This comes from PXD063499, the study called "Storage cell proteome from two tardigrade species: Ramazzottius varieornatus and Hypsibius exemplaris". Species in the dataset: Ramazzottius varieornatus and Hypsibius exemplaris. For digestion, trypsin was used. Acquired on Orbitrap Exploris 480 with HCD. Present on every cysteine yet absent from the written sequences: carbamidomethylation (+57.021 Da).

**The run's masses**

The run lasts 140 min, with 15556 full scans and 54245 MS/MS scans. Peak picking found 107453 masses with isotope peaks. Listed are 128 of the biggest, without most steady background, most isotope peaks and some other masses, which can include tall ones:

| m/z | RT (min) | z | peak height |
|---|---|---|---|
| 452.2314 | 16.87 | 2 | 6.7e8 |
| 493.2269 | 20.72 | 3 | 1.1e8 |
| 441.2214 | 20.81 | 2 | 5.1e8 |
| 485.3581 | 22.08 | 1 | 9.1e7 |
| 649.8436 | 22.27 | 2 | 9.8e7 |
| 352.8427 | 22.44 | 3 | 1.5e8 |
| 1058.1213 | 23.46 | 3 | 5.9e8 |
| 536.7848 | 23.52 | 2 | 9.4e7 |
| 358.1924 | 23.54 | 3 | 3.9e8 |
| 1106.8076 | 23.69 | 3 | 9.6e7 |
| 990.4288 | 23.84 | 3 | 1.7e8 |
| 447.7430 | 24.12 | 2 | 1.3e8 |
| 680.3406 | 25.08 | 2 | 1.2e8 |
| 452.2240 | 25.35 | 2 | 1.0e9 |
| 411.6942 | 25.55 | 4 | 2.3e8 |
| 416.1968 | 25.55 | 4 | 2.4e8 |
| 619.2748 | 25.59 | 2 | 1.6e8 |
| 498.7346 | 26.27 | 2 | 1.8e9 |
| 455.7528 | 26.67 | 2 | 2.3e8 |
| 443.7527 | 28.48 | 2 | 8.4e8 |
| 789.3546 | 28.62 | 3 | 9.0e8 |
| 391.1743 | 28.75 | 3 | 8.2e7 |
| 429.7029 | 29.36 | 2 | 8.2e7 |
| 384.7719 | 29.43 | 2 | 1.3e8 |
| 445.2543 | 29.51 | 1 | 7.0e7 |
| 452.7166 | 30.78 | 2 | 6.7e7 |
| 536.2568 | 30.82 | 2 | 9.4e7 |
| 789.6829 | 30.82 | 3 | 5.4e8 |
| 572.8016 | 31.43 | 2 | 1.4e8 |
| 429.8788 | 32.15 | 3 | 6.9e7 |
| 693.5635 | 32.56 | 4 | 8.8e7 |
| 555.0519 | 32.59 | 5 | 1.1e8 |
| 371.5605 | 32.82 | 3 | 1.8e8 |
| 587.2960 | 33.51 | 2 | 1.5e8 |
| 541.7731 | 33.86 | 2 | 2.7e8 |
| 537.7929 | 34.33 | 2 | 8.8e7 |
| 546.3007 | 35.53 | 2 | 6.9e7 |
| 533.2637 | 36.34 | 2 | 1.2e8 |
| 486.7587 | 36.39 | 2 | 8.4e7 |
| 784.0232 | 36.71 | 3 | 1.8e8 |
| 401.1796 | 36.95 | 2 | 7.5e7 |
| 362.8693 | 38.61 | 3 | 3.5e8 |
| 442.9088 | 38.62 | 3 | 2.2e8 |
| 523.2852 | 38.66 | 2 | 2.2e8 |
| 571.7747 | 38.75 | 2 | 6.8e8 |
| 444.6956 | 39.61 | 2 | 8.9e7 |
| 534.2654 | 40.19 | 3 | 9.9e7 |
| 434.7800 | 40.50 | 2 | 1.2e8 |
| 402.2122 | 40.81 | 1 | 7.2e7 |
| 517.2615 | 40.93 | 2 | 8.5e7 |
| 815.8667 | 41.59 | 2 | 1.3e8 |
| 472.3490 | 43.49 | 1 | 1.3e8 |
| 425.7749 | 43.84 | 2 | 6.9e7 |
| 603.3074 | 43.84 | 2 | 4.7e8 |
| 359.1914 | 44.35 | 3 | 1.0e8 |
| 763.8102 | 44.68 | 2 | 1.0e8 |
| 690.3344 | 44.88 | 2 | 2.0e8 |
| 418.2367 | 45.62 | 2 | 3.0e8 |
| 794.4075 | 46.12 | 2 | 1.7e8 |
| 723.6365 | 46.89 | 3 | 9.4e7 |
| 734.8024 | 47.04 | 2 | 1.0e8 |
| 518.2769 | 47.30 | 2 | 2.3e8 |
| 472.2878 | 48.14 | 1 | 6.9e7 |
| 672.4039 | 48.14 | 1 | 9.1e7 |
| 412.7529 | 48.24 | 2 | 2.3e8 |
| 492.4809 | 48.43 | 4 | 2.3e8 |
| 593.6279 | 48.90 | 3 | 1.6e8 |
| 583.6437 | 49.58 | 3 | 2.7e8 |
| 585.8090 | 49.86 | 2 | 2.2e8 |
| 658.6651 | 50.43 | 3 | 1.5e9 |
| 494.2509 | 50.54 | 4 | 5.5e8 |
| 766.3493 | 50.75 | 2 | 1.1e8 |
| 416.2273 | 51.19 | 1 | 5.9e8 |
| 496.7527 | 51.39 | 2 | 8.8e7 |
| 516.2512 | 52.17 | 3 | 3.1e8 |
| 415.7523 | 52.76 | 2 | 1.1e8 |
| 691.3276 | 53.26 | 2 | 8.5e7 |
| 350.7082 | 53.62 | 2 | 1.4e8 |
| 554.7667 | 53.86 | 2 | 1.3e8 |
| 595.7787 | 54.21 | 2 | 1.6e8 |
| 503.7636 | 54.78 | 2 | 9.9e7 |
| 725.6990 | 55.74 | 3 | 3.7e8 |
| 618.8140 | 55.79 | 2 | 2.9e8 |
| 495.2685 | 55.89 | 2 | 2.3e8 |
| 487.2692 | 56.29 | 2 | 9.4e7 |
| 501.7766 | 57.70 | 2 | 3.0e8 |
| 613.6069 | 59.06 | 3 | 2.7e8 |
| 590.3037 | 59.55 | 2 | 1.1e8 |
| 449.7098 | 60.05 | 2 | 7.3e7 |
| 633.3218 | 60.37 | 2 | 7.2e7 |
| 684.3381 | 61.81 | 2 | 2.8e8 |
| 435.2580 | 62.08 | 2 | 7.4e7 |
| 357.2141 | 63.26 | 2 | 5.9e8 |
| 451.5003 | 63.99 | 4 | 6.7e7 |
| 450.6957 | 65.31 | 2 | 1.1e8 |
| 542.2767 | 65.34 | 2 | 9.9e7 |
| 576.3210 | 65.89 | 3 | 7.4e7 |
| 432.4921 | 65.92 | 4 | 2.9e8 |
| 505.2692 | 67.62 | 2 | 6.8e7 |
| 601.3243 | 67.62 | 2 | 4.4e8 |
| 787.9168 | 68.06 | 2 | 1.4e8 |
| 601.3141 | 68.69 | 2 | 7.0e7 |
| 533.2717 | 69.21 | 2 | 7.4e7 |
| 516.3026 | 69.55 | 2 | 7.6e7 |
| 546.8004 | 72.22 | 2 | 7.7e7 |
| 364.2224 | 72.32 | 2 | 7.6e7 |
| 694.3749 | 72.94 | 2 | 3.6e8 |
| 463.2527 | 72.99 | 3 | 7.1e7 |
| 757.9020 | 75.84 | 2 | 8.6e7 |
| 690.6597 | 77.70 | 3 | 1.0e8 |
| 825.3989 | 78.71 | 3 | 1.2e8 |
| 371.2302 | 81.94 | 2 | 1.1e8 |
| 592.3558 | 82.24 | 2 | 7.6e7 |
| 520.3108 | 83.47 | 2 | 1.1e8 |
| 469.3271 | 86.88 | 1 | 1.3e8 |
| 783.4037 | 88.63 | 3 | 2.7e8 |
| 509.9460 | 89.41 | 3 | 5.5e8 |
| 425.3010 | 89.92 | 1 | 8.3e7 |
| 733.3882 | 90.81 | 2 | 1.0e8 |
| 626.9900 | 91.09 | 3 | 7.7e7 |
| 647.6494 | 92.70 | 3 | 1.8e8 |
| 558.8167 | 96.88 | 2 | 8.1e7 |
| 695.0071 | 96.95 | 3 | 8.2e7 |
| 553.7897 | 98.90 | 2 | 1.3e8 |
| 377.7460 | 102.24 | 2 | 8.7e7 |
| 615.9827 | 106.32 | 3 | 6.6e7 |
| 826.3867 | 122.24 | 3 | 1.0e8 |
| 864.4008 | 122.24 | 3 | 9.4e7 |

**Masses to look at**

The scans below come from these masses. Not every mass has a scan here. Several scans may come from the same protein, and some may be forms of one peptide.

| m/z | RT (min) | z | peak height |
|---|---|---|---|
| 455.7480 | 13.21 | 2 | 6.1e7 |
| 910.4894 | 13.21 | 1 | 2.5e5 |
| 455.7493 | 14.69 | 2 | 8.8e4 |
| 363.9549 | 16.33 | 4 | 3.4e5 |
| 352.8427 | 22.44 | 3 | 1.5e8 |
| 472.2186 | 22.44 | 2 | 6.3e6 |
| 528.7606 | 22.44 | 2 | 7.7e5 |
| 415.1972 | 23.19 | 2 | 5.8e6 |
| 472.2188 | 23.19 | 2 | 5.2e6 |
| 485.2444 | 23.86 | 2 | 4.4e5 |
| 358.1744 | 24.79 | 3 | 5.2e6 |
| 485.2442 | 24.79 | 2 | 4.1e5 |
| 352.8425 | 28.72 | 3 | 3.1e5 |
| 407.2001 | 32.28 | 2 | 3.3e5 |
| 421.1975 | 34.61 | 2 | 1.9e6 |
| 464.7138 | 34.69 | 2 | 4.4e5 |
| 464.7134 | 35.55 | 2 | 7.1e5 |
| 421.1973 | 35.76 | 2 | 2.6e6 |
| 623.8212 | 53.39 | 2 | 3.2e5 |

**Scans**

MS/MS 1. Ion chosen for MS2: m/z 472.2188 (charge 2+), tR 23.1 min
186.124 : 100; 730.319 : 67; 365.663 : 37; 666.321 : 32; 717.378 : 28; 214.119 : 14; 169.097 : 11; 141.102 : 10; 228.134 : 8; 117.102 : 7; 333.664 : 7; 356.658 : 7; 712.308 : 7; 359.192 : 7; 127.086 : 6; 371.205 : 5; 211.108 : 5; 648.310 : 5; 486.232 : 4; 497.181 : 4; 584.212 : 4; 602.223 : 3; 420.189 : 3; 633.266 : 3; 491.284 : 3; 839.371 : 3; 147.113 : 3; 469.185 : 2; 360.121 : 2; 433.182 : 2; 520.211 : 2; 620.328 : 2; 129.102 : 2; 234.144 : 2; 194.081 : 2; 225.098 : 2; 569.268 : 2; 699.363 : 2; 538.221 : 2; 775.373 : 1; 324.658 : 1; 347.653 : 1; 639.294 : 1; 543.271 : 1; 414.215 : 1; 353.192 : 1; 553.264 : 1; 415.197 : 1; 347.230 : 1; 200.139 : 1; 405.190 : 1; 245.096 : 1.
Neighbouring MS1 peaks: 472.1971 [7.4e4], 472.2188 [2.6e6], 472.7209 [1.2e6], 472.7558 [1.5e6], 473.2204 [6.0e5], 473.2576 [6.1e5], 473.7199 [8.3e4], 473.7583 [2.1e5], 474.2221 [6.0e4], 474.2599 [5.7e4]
What each peak is: 129.10 = y1-H2O, 147.11 = y1, 186.12 = a2, 214.12 = b2, 225.10 = int. HS, 234.14 = y2, 245.10 = int. PM[Oxidation], 333.66 = y6-CH4SO++, 353.19 = y3-H2O, 356.66 = y6-H2O++, 360.12 = int. PM[Oxidation]D, 365.66 = y6++, 371.21 = y3, 415.20 = y7++, 486.23 = y4, 497.18 = int. PM[Oxidation]DH, 569.27 = y5-CH4SO, 584.21 = int. PM[Oxidation]DHS, 633.27 = y5, 666.32 = y6-CH4SO, 712.31 = y6-H2O, 730.32 = y6
Best candidate: NVPM[Oxidation]DHSK (very strong)
Protein: SAHS8 (RvY_02430-1, A0A1D1UJQ1)

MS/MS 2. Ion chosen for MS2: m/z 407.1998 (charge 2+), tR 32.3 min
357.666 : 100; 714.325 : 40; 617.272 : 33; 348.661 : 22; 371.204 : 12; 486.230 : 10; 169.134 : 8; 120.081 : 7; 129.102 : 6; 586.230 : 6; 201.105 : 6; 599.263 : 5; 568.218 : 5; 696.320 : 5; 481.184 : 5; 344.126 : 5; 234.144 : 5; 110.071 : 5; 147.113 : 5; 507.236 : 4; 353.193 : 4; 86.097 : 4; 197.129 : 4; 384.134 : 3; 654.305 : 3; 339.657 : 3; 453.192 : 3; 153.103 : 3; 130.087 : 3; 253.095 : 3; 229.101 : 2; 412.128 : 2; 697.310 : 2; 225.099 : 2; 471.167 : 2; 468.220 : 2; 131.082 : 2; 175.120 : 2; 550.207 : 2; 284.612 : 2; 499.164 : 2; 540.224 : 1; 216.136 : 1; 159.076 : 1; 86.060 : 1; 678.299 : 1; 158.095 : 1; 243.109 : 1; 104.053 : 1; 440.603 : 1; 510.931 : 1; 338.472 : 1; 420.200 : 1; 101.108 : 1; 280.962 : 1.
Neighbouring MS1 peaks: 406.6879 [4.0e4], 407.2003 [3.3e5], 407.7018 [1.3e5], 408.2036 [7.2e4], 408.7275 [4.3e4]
Relative to scan 1, the neutral mass is about 130.04 Da lighter. Recurring here: scan 1's y1, y2, y3 and y4.
What each peak is: 101.11 = Imm-K, 104.05 = Imm-M, 110.07 = Imm-H, 129.10 = y1-H2O, 130.09 = y1-NH3, 147.11 = y1, 169.13 = a2, 197.13 = b2, 201.11 = int. PM-CO, 216.14 = y2-H2O, 225.10 = int. HS, 229.10 = int. PM, 234.14 = y2, 253.10 = int. DH, 344.13 = int. PMD, 348.66 = y6-H2O++, 353.19 = y3-H2O, 357.67 = y6++, 371.20 = y3, 384.13 = int. MDH, 468.22 = y4-H2O, 471.17 = int. MDHS, 481.18 = int. PMDH, 486.23 = y4, 568.22 = int. PMDHS, 599.26 = y5-H2O, 617.27 = y5, 696.32 = y6-H2O, 714.33 = y6
Best candidate: VPMDHSK (very strong)
Protein: SAHS8 (RvY_02430-1, A0A1D1UJQ1)

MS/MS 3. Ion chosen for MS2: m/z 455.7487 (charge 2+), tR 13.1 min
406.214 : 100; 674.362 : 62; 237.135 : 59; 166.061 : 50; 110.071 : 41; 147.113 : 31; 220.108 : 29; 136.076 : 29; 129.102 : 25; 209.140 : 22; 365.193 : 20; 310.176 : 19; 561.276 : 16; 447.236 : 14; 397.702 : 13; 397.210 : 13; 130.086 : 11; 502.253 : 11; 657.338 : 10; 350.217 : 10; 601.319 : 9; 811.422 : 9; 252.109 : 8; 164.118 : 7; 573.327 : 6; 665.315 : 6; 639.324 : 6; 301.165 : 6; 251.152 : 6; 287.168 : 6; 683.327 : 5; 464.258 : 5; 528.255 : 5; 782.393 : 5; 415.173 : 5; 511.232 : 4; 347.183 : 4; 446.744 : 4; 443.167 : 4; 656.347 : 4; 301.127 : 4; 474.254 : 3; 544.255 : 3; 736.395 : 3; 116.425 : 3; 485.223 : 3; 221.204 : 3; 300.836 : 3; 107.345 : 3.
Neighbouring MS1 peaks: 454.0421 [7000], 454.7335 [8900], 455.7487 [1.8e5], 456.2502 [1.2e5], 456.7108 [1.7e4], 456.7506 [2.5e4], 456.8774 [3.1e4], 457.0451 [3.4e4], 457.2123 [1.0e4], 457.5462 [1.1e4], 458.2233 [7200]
What each peak is: 110.07 = Imm-H, 129.10 = y1-H2O, 130.09 = y1-NH3, 136.08 = Imm-Y, 147.11 = y1, 209.14 = a2, 237.14 = b2, 251.15 = int. HL, 252.11 = int. NH, 301.13 = int. HY, 301.17 = b5++, 310.18 = y2, 350.22 = b3, 365.19 = int. HLN, 397.70 = y6-NH3++, 406.21 = y6++, 415.17 = int. NHY, 446.74 = parent-H2O++, 447.24 = y3, 464.26 = b4, 502.25 = int. HLNH, 528.26 = int. LNHY, 544.26 = y4-NH3, 561.28 = y4, 573.33 = a5, 601.32 = b5, 657.34 = y5-NH3, 674.36 = y5, 811.42 = y6
Best candidate: VHLNHYK (very strong)
Protein: SAHS8 (RvY_02430-1, A0A1D1UJQ1)

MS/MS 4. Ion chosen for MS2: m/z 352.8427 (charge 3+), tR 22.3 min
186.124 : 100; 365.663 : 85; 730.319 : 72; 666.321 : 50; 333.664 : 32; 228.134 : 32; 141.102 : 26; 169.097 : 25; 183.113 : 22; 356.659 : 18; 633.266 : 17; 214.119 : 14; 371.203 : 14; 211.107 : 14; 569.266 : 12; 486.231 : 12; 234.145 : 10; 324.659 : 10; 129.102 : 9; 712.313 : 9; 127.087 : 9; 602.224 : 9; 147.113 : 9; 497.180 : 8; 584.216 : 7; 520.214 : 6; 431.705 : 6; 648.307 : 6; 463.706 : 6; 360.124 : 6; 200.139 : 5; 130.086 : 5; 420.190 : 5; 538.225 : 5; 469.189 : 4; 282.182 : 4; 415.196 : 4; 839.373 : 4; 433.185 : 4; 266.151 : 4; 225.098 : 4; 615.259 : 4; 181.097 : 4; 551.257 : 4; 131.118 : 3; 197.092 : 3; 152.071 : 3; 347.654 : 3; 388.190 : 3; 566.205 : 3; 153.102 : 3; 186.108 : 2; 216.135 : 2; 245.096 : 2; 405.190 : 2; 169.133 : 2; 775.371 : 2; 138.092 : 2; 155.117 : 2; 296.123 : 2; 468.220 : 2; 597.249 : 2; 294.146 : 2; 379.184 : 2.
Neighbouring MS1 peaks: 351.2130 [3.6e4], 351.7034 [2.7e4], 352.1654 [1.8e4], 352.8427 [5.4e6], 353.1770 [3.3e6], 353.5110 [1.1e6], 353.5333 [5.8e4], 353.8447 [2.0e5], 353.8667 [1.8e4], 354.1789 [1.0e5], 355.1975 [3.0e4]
Relative to scan 1, this peptide measures about 113.08 Da heavier. Recurring here: that scan's y1, y2, y3, y4, y5, y6, y6++ and y7++.
What each peak is: 129.10 = y1-H2O, 130.09 = y1-NH3, 147.11 = y1, 186.11 = y3++, 186.12 = int. NV-CO, 200.14 = a2, 211.11 = b2-NH3, 214.12 = int. NV, 216.14 = y2-H2O, 225.10 = int. HS, 228.13 = b2, 234.15 = y2, 245.10 = int. PM[Oxidation], 333.66 = y6-CH4SO++, 356.66 = y6-H2O++, 360.12 = int. PM[Oxidation]D, 365.66 = y6++, 371.20 = y3, 415.20 = y7++, 463.71 = y8-NH3++, 468.22 = y4-H2O, 486.23 = y4, 497.18 = int. PM[Oxidation]DH, 569.27 = y5-CH4SO, 584.22 = int. PM[Oxidation]DHS, 615.26 = y5-H2O, 633.27 = y5, 666.32 = y6-CH4SO, 712.31 = y6-H2O, 730.32 = y6
Best candidate: LNVPM[Oxidation]DHSK (very strong)
Protein: SAHS8 (RvY_02430-1, A0A1D1UJQ1)

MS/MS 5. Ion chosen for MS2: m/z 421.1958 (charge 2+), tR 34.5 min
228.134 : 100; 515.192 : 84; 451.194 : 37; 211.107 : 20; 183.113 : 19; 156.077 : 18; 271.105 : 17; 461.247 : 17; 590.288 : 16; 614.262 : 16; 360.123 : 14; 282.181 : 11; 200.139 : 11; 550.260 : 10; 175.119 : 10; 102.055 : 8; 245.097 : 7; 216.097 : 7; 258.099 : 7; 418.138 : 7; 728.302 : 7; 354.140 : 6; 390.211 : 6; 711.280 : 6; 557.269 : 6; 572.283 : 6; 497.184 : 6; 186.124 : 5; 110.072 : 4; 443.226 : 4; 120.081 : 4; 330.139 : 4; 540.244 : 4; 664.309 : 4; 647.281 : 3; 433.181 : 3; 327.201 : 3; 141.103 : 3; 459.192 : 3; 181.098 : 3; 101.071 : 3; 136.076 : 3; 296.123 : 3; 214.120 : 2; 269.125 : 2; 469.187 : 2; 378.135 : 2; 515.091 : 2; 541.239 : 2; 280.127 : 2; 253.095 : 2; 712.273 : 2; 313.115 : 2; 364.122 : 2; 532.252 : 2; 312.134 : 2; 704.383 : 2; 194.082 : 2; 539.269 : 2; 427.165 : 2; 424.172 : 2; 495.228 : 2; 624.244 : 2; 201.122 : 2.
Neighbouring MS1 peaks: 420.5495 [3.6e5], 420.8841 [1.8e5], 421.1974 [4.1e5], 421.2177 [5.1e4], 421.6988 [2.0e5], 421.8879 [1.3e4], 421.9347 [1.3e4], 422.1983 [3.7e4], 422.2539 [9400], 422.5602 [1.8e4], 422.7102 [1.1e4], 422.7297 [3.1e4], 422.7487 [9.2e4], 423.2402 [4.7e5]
Compared with scan 4, the neutral mass is about 215.13 Da lighter. The peaks in common include that scan's b2. Shifted by that mass, divided by the ion's charge: scan 4's y3 to 156.08 (y1 here), y4 to 271.11 (y2 here), y5 to 418.14 (y3 here), y6 to 515.19 (y4 here), y6++ to 258.10 (y4++ here).
What each peak is: 110.07 = Imm-H, 156.08 = y1, 186.12 = int. NV-CO, 200.14 = a2, 211.11 = b2-NH3, 214.12 = int. NV, 228.13 = b2, 245.10 = int. PM[Oxidation], 253.10 = y2-H2O, 258.10 = y4++, 271.11 = y2, 327.20 = b3, 354.14 = y3-CH4SO, 360.12 = int. PM[Oxidation]D, 418.14 = y3, 451.19 = y4-CH4SO, 459.19 = int. VPM[Oxidation]D, 497.18 = y4-H2O, 515.19 = y4, 550.26 = y5-CH4SO, 614.26 = y5, 664.31 = y6-CH4SO, 711.28 = y6-NH3, 728.30 = y6
Best candidate: LNVPM[Oxidation]DH (very strong)
Protein: SAHS8 (RvY_02430-1, A0A1D1UJQ1)

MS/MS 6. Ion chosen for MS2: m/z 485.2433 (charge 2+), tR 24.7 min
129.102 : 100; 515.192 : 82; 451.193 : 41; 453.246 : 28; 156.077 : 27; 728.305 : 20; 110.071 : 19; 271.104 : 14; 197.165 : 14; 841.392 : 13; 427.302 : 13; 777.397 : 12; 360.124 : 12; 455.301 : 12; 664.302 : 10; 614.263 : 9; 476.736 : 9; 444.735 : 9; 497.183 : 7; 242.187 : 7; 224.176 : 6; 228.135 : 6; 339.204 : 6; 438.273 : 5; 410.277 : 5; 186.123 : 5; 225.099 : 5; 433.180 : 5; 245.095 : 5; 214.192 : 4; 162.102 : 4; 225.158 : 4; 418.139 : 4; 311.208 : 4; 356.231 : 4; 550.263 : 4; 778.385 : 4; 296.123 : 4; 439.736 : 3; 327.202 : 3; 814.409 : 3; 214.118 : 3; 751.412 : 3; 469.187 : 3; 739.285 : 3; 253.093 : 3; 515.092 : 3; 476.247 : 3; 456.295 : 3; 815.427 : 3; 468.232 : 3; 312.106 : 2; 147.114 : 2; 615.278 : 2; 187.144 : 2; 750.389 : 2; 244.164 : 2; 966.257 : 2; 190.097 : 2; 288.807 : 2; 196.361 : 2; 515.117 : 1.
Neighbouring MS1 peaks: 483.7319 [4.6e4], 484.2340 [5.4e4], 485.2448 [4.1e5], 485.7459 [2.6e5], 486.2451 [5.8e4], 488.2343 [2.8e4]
Against scan 5, the neutral mass is about 128.09 Da heavier. Recurring here: scan 5's y1, y2, y3, y4, y5 and y6. Moved by the same mass: scan 5's b2 to 356.23 (b3 here), b3 to 455.30 (b4 here).
What each peak is: 110.07 = Imm-H, 156.08 = y1, 186.12 = int. NV-CO, 214.12 = int. NV, 214.19 = a2, 224.18 = b2-H2O, 225.16 = b2-NH3, 228.14 = int. LN, 242.19 = b2, 245.10 = int. PM[Oxidation], 253.09 = y2-H2O, 271.10 = y2, 327.20 = int. LNV, 339.20 = b3-NH3, 356.23 = b3, 360.12 = int. PM[Oxidation]D, 418.14 = y3, 427.30 = a4, 438.27 = b4-NH3, 451.19 = y4-CH4SO, 453.25 = parent-CH4SO++, 455.30 = b4, 476.25 = parent-H2O++, 476.74 = parent-NH3++, 497.18 = y4-H2O, 515.19 = y4, 550.26 = y5-CH4SO, 614.26 = y5, 664.30 = y6-CH4SO, 728.31 = y6, 814.41 = b7, 841.39 = y7
Best candidate: KLNVPM[Oxidation]DH (very strong)
Protein: SAHS8 (RvY_02430-1, A0A1D1UJQ1)

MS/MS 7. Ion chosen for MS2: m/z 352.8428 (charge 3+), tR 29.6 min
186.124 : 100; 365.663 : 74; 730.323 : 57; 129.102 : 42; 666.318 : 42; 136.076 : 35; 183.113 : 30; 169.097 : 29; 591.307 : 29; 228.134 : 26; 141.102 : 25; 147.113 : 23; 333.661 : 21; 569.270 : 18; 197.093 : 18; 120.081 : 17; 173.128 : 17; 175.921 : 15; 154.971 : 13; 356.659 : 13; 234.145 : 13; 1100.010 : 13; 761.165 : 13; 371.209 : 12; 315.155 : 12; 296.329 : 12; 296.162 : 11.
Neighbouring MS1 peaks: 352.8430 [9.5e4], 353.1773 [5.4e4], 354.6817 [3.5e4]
Same precursor as scan 4, but 7 min later. Shared peaks include that scan's b2, y1, y2, y3, y6 and y6++.
What each peak is: 129.10 = y1-H2O, 147.11 = y1, 228.13 = b2, 234.15 = y2, 356.66 = y6-H2O++, 365.66 = y6++, 371.21 = y3, 569.27 = y5-CH4SO, 666.32 = y6-CH4SO, 730.32 = y6
Best candidate: LNVPM[Oxidation]DHSK (very strong)
Protein: SAHS8 (RvY_02430-1, A0A1D1UJQ1)

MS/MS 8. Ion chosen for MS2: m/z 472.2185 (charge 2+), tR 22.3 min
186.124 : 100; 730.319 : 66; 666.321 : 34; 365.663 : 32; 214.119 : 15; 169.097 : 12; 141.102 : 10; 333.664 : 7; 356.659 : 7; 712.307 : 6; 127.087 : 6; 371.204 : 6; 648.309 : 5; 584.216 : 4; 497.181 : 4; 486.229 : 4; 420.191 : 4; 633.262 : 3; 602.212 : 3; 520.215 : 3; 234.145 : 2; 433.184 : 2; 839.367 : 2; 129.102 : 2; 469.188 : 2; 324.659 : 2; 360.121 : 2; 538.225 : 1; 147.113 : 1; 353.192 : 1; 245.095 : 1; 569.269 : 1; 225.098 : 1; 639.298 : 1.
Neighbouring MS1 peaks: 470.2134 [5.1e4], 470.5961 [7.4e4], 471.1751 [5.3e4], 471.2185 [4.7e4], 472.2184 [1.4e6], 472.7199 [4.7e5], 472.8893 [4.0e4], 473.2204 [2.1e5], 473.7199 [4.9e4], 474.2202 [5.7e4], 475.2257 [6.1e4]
Same precursor as scan 1. The peaks in common include scan 1's b2, y1, y2, y3, y4, y5, y6 and y6++.
What each peak is: 129.10 = y1-H2O, 147.11 = y1, 186.12 = a2, 214.12 = b2, 225.10 = int. HS, 234.15 = y2, 245.10 = int. PM[Oxidation], 333.66 = y6-CH4SO++, 353.19 = y3-H2O, 356.66 = y6-H2O++, 360.12 = int. PM[Oxidation]D, 365.66 = y6++, 371.20 = y3, 486.23 = y4, 497.18 = int. PM[Oxidation]DH, 569.27 = y5-CH4SO, 584.22 = int. PM[Oxidation]DHS, 633.26 = y5, 666.32 = y6-CH4SO, 712.31 = y6-H2O, 730.32 = y6
Best candidate: NVPM[Oxidation]DHSK (very strong)
Protein: SAHS8 (RvY_02430-1, A0A1D1UJQ1)

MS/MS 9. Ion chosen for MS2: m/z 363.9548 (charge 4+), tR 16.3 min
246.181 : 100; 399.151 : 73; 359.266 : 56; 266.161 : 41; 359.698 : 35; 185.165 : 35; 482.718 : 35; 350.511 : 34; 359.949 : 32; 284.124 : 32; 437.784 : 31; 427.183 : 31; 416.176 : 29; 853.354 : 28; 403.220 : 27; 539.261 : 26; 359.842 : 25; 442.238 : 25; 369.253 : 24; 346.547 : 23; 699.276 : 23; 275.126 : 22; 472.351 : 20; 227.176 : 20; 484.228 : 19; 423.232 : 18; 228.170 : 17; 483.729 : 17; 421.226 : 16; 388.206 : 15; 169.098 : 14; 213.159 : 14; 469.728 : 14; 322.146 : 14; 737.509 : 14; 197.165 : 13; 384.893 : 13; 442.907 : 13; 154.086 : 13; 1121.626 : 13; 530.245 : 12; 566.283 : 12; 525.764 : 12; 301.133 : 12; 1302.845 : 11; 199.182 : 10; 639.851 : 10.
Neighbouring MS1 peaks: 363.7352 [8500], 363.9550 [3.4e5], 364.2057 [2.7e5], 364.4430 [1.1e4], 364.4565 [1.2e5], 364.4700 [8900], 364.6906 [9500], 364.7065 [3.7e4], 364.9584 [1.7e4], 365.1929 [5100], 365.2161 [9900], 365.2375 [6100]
What each peak is: 169.10 = b2-NH3, 185.17 = int. IV-CO, 199.18 = int. II-CO, 213.16 = int. IV, 227.18 = int. II, 228.17 = y4-NH3++, 246.18 = y2, 266.16 = int. HK, 275.13 = int. HH, 284.12 = b3-NH3, 346.55 = y8+++, 359.27 = y3, 359.70 = parent-NH3++++, 359.95 = parent-NH3++++ isotope, 369.25 = y6++, 384.89 = y9+++, 399.15 = b4-NH3, 403.22 = b10+++, 416.18 = b4, 423.23 = y10+++, 427.18 = b7++, 437.78 = y7++, 442.24 = y11+++, 472.35 = y4, 482.72 = b8-NH3++, 539.26 = b9-NH3++, 566.28 = int. YHHK, 699.28 = b6-NH3, 737.51 = y6, 853.35 = b7
Best candidate: KGDDYHHKIIVK (very strong)
Protein: SAHS8 (RvY_02430-1, A0A1D1UJQ1)

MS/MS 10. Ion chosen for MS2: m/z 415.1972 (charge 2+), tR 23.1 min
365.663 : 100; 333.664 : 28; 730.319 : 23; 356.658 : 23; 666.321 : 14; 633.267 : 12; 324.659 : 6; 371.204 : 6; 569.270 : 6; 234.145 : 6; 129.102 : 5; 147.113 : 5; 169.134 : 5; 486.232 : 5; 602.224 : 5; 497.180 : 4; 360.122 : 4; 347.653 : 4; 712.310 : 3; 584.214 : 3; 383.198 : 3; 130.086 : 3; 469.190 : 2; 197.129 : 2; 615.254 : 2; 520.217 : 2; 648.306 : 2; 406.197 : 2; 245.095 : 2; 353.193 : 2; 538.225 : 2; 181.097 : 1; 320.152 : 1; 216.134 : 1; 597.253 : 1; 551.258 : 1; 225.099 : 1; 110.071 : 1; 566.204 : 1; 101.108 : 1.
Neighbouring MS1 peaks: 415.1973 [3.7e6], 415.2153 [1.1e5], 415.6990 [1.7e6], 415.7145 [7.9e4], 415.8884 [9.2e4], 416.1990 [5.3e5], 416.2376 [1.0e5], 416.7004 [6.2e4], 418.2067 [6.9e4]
Against scan 2, the neutral mass is about 15.99 Da heavier. The peaks in common include scan 2's b2, y1, y2, y3 and y4. Shifted by that mass, divided by the ion's charge: that scan's y5 to 633.27, y6 to 730.32, y6++ to 365.66.
What each peak is: 101.11 = Imm-K, 110.07 = Imm-H, 129.10 = y1-H2O, 130.09 = y1-NH3, 147.11 = y1, 169.13 = a2, 197.13 = b2, 216.13 = y2-H2O, 225.10 = int. HS, 234.15 = y2, 245.10 = int. PM[Oxidation], 333.66 = y6-CH4SO++, 353.19 = y3-H2O, 356.66 = y6-H2O++, 360.12 = int. PM[Oxidation]D, 365.66 = y6++, 371.20 = y3, 383.20 = parent-CH4SO++, 406.20 = parent-H2O++, 486.23 = y4, 497.18 = int. PM[Oxidation]DH, 569.27 = y5-CH4SO, 584.21 = int. PM[Oxidation]DHS, 615.25 = y5-H2O, 633.27 = y5, 666.32 = y6-CH4SO, 712.31 = y6-H2O, 730.32 = y6
Best candidate: VPM[Oxidation]DHSK (very strong)
Protein: SAHS8 (RvY_02430-1, A0A1D1UJQ1)

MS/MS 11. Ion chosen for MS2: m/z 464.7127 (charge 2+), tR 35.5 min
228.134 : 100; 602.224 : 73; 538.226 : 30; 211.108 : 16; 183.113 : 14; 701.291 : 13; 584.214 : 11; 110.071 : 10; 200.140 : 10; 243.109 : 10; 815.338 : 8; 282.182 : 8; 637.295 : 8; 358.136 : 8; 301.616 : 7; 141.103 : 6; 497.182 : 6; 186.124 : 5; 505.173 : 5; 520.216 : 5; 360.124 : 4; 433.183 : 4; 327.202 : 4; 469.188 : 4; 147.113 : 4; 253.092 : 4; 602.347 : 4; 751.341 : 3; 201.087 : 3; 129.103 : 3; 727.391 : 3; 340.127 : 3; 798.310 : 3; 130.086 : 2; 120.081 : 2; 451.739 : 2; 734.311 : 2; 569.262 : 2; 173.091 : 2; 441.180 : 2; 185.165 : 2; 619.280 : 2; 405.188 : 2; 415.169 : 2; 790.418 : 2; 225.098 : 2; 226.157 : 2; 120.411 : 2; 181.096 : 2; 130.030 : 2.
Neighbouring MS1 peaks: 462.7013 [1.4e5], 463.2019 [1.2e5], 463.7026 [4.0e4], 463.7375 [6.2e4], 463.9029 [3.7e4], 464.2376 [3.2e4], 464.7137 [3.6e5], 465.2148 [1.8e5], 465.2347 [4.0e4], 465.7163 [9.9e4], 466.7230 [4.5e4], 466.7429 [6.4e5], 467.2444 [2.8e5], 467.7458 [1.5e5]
Against scan 5, the neutral mass is about 87.03 Da heavier. The peaks in common include that scan's b2 and b3. Moved by the same mass, divided by the ion's charge: that scan's y1 to 243.11 (y2 here), y2 to 358.14 (y3 here), y3 to 505.17 (y4 here), y4 to 602.22 (y5 here), y4++ to 301.62 (y5++ here).
What each peak is: 110.07 = Imm-H, 200.14 = a2, 211.11 = b2-NH3, 225.10 = y2-H2O, 228.13 = b2, 243.11 = y2, 253.09 = y4++, 301.62 = y5++, 327.20 = b3, 340.13 = y3-H2O, 358.14 = y3, 360.12 = int. PM[Oxidation]D, 497.18 = int. PM[Oxidation]DH, 505.17 = y4, 538.23 = y5-CH4SO, 584.21 = y5-H2O, 602.22 = y5, 637.30 = y6-CH4SO, 701.29 = y6, 751.34 = y7-CH4SO, 798.31 = y7-NH3, 815.34 = y7
Best candidate: LNVPM[Oxidation]DHS (very strong)
Protein: SAHS8 (RvY_02430-1, A0A1D1UJQ1)

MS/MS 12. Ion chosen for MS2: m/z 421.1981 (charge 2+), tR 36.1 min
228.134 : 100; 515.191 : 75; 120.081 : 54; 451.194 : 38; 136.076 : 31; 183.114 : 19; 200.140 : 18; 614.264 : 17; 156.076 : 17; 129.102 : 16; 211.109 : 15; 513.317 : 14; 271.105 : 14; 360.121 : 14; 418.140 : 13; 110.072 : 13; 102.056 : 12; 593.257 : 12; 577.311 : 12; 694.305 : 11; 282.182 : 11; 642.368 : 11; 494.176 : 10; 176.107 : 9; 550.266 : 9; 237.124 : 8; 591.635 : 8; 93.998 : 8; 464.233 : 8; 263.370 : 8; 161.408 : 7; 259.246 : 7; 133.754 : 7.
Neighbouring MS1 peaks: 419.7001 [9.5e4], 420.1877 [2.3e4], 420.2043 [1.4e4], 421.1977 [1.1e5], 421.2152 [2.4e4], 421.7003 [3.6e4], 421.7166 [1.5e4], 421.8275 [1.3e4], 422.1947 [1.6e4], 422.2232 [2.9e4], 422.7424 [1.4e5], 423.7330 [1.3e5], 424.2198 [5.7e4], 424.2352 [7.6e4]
Same precursor as scan 5, but 2 min later. Recurring here: scan 5's b2, y1, y2, y3, y4 and y5.
What each peak is: 110.07 = Imm-H, 156.08 = y1, 200.14 = a2, 211.11 = b2-NH3, 228.13 = b2, 271.11 = y2, 360.12 = int. PM[Oxidation]D, 418.14 = y3, 451.19 = y4-CH4SO, 515.19 = y4, 550.27 = y5-CH4SO, 614.26 = y5
Best candidate: LNVPM[Oxidation]DH (very strong)
Protein: SAHS8 (RvY_02430-1, A0A1D1UJQ1)

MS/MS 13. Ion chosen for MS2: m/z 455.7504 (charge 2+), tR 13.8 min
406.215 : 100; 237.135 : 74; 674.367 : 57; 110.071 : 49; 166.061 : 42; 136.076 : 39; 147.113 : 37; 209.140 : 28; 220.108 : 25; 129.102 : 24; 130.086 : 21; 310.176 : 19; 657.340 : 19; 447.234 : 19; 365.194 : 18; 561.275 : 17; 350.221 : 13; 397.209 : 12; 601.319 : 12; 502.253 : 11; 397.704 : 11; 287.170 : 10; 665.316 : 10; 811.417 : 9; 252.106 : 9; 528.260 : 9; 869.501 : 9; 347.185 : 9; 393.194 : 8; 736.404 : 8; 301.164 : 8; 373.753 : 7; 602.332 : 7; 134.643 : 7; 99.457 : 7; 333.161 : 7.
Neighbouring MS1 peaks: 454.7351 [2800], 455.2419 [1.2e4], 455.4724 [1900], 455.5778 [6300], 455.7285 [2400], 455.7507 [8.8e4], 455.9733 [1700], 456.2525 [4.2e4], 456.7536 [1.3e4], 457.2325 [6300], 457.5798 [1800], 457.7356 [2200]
Same precursor as scan 3. Shared peaks include that scan's b5++, y1, y2, y3, y4, y5, y6 and y6++.
What each peak is: 110.07 = Imm-H, 129.10 = y1-H2O, 130.09 = y1-NH3, 136.08 = Imm-Y, 147.11 = y1, 209.14 = a2, 237.14 = b2, 301.16 = b5++, 310.18 = y2, 350.22 = b3, 365.19 = int. HLN, 397.70 = y6-NH3++, 406.22 = y6++, 447.23 = y3, 502.25 = int. HLNH, 528.26 = int. LNHY, 561.28 = y4, 601.32 = b5, 657.34 = y5-NH3, 674.37 = y5, 811.42 = y6
Best candidate: VHLNHYK (very strong)
Protein: SAHS8 (RvY_02430-1, A0A1D1UJQ1)

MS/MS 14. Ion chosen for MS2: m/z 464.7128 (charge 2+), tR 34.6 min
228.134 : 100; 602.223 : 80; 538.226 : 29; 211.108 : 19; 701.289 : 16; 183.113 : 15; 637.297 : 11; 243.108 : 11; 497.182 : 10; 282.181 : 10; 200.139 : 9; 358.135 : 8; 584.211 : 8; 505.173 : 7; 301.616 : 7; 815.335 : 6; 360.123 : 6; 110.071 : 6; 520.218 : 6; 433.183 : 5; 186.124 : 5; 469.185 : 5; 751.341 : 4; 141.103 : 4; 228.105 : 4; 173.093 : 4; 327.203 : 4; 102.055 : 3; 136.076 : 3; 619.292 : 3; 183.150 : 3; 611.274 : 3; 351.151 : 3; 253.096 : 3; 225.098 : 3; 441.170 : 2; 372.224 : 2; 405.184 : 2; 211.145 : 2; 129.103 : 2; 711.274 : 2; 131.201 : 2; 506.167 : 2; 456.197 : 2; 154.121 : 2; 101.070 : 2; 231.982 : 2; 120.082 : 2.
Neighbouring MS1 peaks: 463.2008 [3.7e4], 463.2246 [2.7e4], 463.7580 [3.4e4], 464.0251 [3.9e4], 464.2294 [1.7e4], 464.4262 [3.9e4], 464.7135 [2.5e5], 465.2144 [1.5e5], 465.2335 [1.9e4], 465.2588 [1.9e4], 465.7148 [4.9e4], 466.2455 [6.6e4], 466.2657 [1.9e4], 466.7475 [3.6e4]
Same precursor as scan 11. Recurring here: scan 11's b3, y2, y3, y4, y5, y5++, y6 and y7.
What each peak is: 110.07 = Imm-H, 200.14 = a2, 211.11 = b2-NH3, 225.10 = y2-H2O, 228.13 = b2, 243.11 = y2, 301.62 = y5++, 327.20 = b3, 351.15 = y6++, 358.14 = y3, 360.12 = int. PM[Oxidation]D, 441.17 = y4-CH4SO, 456.20 = parent-NH3++, 497.18 = int. PM[Oxidation]DH, 505.17 = y4, 538.23 = y5-CH4SO, 584.21 = y5-H2O, 602.22 = y5, 637.30 = y6-CH4SO, 701.29 = y6, 751.34 = y7-CH4SO, 815.34 = y7
Best candidate: LNVPM[Oxidation]DHS (very strong)
Protein: SAHS8 (RvY_02430-1, A0A1D1UJQ1)

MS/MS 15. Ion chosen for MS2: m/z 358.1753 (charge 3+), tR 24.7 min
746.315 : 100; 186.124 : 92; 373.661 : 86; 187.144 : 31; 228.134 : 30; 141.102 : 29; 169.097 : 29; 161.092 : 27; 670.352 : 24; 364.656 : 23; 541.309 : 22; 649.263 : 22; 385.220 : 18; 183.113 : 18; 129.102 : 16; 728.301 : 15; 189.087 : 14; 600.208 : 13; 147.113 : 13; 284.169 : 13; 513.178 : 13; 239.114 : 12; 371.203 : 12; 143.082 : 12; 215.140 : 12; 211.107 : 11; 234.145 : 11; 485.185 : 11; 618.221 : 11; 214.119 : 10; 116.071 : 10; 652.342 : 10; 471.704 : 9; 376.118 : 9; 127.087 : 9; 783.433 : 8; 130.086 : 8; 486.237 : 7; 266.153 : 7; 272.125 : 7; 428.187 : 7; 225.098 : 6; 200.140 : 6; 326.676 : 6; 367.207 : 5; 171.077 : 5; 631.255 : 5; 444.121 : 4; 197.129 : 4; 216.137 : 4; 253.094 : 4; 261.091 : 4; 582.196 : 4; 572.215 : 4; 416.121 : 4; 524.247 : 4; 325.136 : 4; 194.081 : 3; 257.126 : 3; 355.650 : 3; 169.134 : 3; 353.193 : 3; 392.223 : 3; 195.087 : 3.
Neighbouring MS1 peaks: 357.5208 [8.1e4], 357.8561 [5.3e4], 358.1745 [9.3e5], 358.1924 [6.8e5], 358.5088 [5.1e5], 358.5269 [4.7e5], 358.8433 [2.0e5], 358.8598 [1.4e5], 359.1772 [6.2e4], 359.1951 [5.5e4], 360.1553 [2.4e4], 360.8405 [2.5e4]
Compared with scan 7, the neutral mass is about 16.00 Da heavier. Shared peaks include scan 7's b2, y1, y2 and y3. Shifted by that mass, divided by the ion's charge: that scan's y6 to 746.32, y6++ to 373.66.
What each peak is: 129.10 = y1-H2O, 130.09 = y1-NH3, 147.11 = y1, 200.14 = a2, 211.11 = b2-NH3, 216.14 = y2-H2O, 228.13 = b2, 234.15 = y2, 325.14 = y5++, 353.19 = y3-H2O, 364.66 = y6-H2O++, 371.20 = y3, 373.66 = y6++, 376.12 = int. PM[Dioxidation]D, 416.12 = int. M[Dioxidation]DH, 471.70 = y8-NH3++, 513.18 = int. PM[Dioxidation]DH, 600.21 = int. PM[Dioxidation]DHS, 631.26 = y5-H2O, 649.26 = y5, 728.30 = y6-H2O, 746.32 = y6
Best candidate: LNVPM[Dioxidation]DHSK (strong)
Protein: SAHS8 (RvY_02430-1, A0A1D1UJQ1)

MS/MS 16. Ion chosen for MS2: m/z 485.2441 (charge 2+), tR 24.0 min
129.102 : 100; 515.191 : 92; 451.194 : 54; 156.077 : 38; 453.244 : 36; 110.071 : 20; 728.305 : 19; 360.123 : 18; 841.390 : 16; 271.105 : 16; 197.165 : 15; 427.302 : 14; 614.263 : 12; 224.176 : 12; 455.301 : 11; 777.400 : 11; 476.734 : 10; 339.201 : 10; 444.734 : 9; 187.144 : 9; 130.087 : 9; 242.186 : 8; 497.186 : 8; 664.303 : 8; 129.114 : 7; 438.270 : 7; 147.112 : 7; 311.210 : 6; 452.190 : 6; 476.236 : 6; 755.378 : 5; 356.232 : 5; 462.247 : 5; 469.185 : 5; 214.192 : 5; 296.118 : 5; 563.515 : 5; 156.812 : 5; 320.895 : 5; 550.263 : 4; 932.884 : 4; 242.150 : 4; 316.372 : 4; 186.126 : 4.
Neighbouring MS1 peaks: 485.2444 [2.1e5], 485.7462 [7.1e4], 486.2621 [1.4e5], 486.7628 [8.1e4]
Same precursor as scan 6. Recurring here: scan 6's b3, b4, y1, y2, y4, y5, y6 and y7.
What each peak is: 110.07 = Imm-H, 156.08 = y1, 214.19 = a2, 224.18 = b2-H2O, 242.19 = b2, 271.11 = y2, 339.20 = b3-NH3, 356.23 = b3, 360.12 = int. PM[Oxidation]D, 427.30 = a4, 438.27 = b4-NH3, 451.19 = y4-CH4SO, 453.24 = parent-CH4SO++, 455.30 = b4, 476.24 = parent-H2O++, 476.73 = parent-NH3++, 497.19 = y4-H2O, 515.19 = y4, 550.26 = y5-CH4SO, 614.26 = y5, 664.30 = y6-CH4SO, 728.31 = y6, 841.39 = y7
Best candidate: KLNVPM[Oxidation]DH (strong)
Protein: SAHS8 (RvY_02430-1, A0A1D1UJQ1)

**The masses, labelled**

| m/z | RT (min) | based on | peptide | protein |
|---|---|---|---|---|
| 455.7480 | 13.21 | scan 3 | VHLNHYK | SAHS8 (A0A1D1UJQ1) |
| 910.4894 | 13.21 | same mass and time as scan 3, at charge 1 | VHLNHYK | SAHS8 (A0A1D1UJQ1) |
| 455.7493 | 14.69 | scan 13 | VHLNHYK | SAHS8 (A0A1D1UJQ1) |
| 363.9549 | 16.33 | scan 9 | KGDDYHHKIIVK | SAHS8 (A0A1D1UJQ1) |
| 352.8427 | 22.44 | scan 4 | LNVPM[Oxidation]DHSK | SAHS8 (A0A1D1UJQ1) |
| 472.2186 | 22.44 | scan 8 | NVPM[Oxidation]DHSK | SAHS8 (A0A1D1UJQ1) |
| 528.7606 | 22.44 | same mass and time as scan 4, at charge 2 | LNVPM[Oxidation]DHSK | SAHS8 (A0A1D1UJQ1) |
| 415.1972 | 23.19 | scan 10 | VPM[Oxidation]DHSK | SAHS8 (A0A1D1UJQ1) |
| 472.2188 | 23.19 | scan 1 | NVPM[Oxidation]DHSK | SAHS8 (A0A1D1UJQ1) |
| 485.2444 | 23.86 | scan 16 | KLNVPM[Oxidation]DH | SAHS8 (A0A1D1UJQ1) |
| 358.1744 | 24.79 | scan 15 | LNVPM[Dioxidation]DHSK | SAHS8 (A0A1D1UJQ1) |
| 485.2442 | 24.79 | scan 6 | KLNVPM[Oxidation]DH | SAHS8 (A0A1D1UJQ1) |
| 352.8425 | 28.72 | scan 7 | LNVPM[Oxidation]DHSK | SAHS8 (A0A1D1UJQ1) |
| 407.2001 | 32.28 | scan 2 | VPMDHSK | SAHS8 (A0A1D1UJQ1) |
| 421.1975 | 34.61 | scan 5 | LNVPM[Oxidation]DH | SAHS8 (A0A1D1UJQ1) |
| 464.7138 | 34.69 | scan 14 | LNVPM[Oxidation]DHS | SAHS8 (A0A1D1UJQ1) |
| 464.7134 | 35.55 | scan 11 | LNVPM[Oxidation]DHS | SAHS8 (A0A1D1UJQ1) |
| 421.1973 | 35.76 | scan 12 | LNVPM[Oxidation]DH | SAHS8 (A0A1D1UJQ1) |
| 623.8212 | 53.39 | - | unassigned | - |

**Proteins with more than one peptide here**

- Scans 1, 2, 3, 4, 5, 6, 7, 8, 9, 10, 11, 12, 13, 14, 15 and 16: 8 peptides of SAHS8 (RvY_02430-1, A0A1D1UJQ1). These scans cover residues 55-64 and 71-89 of its 173 residues.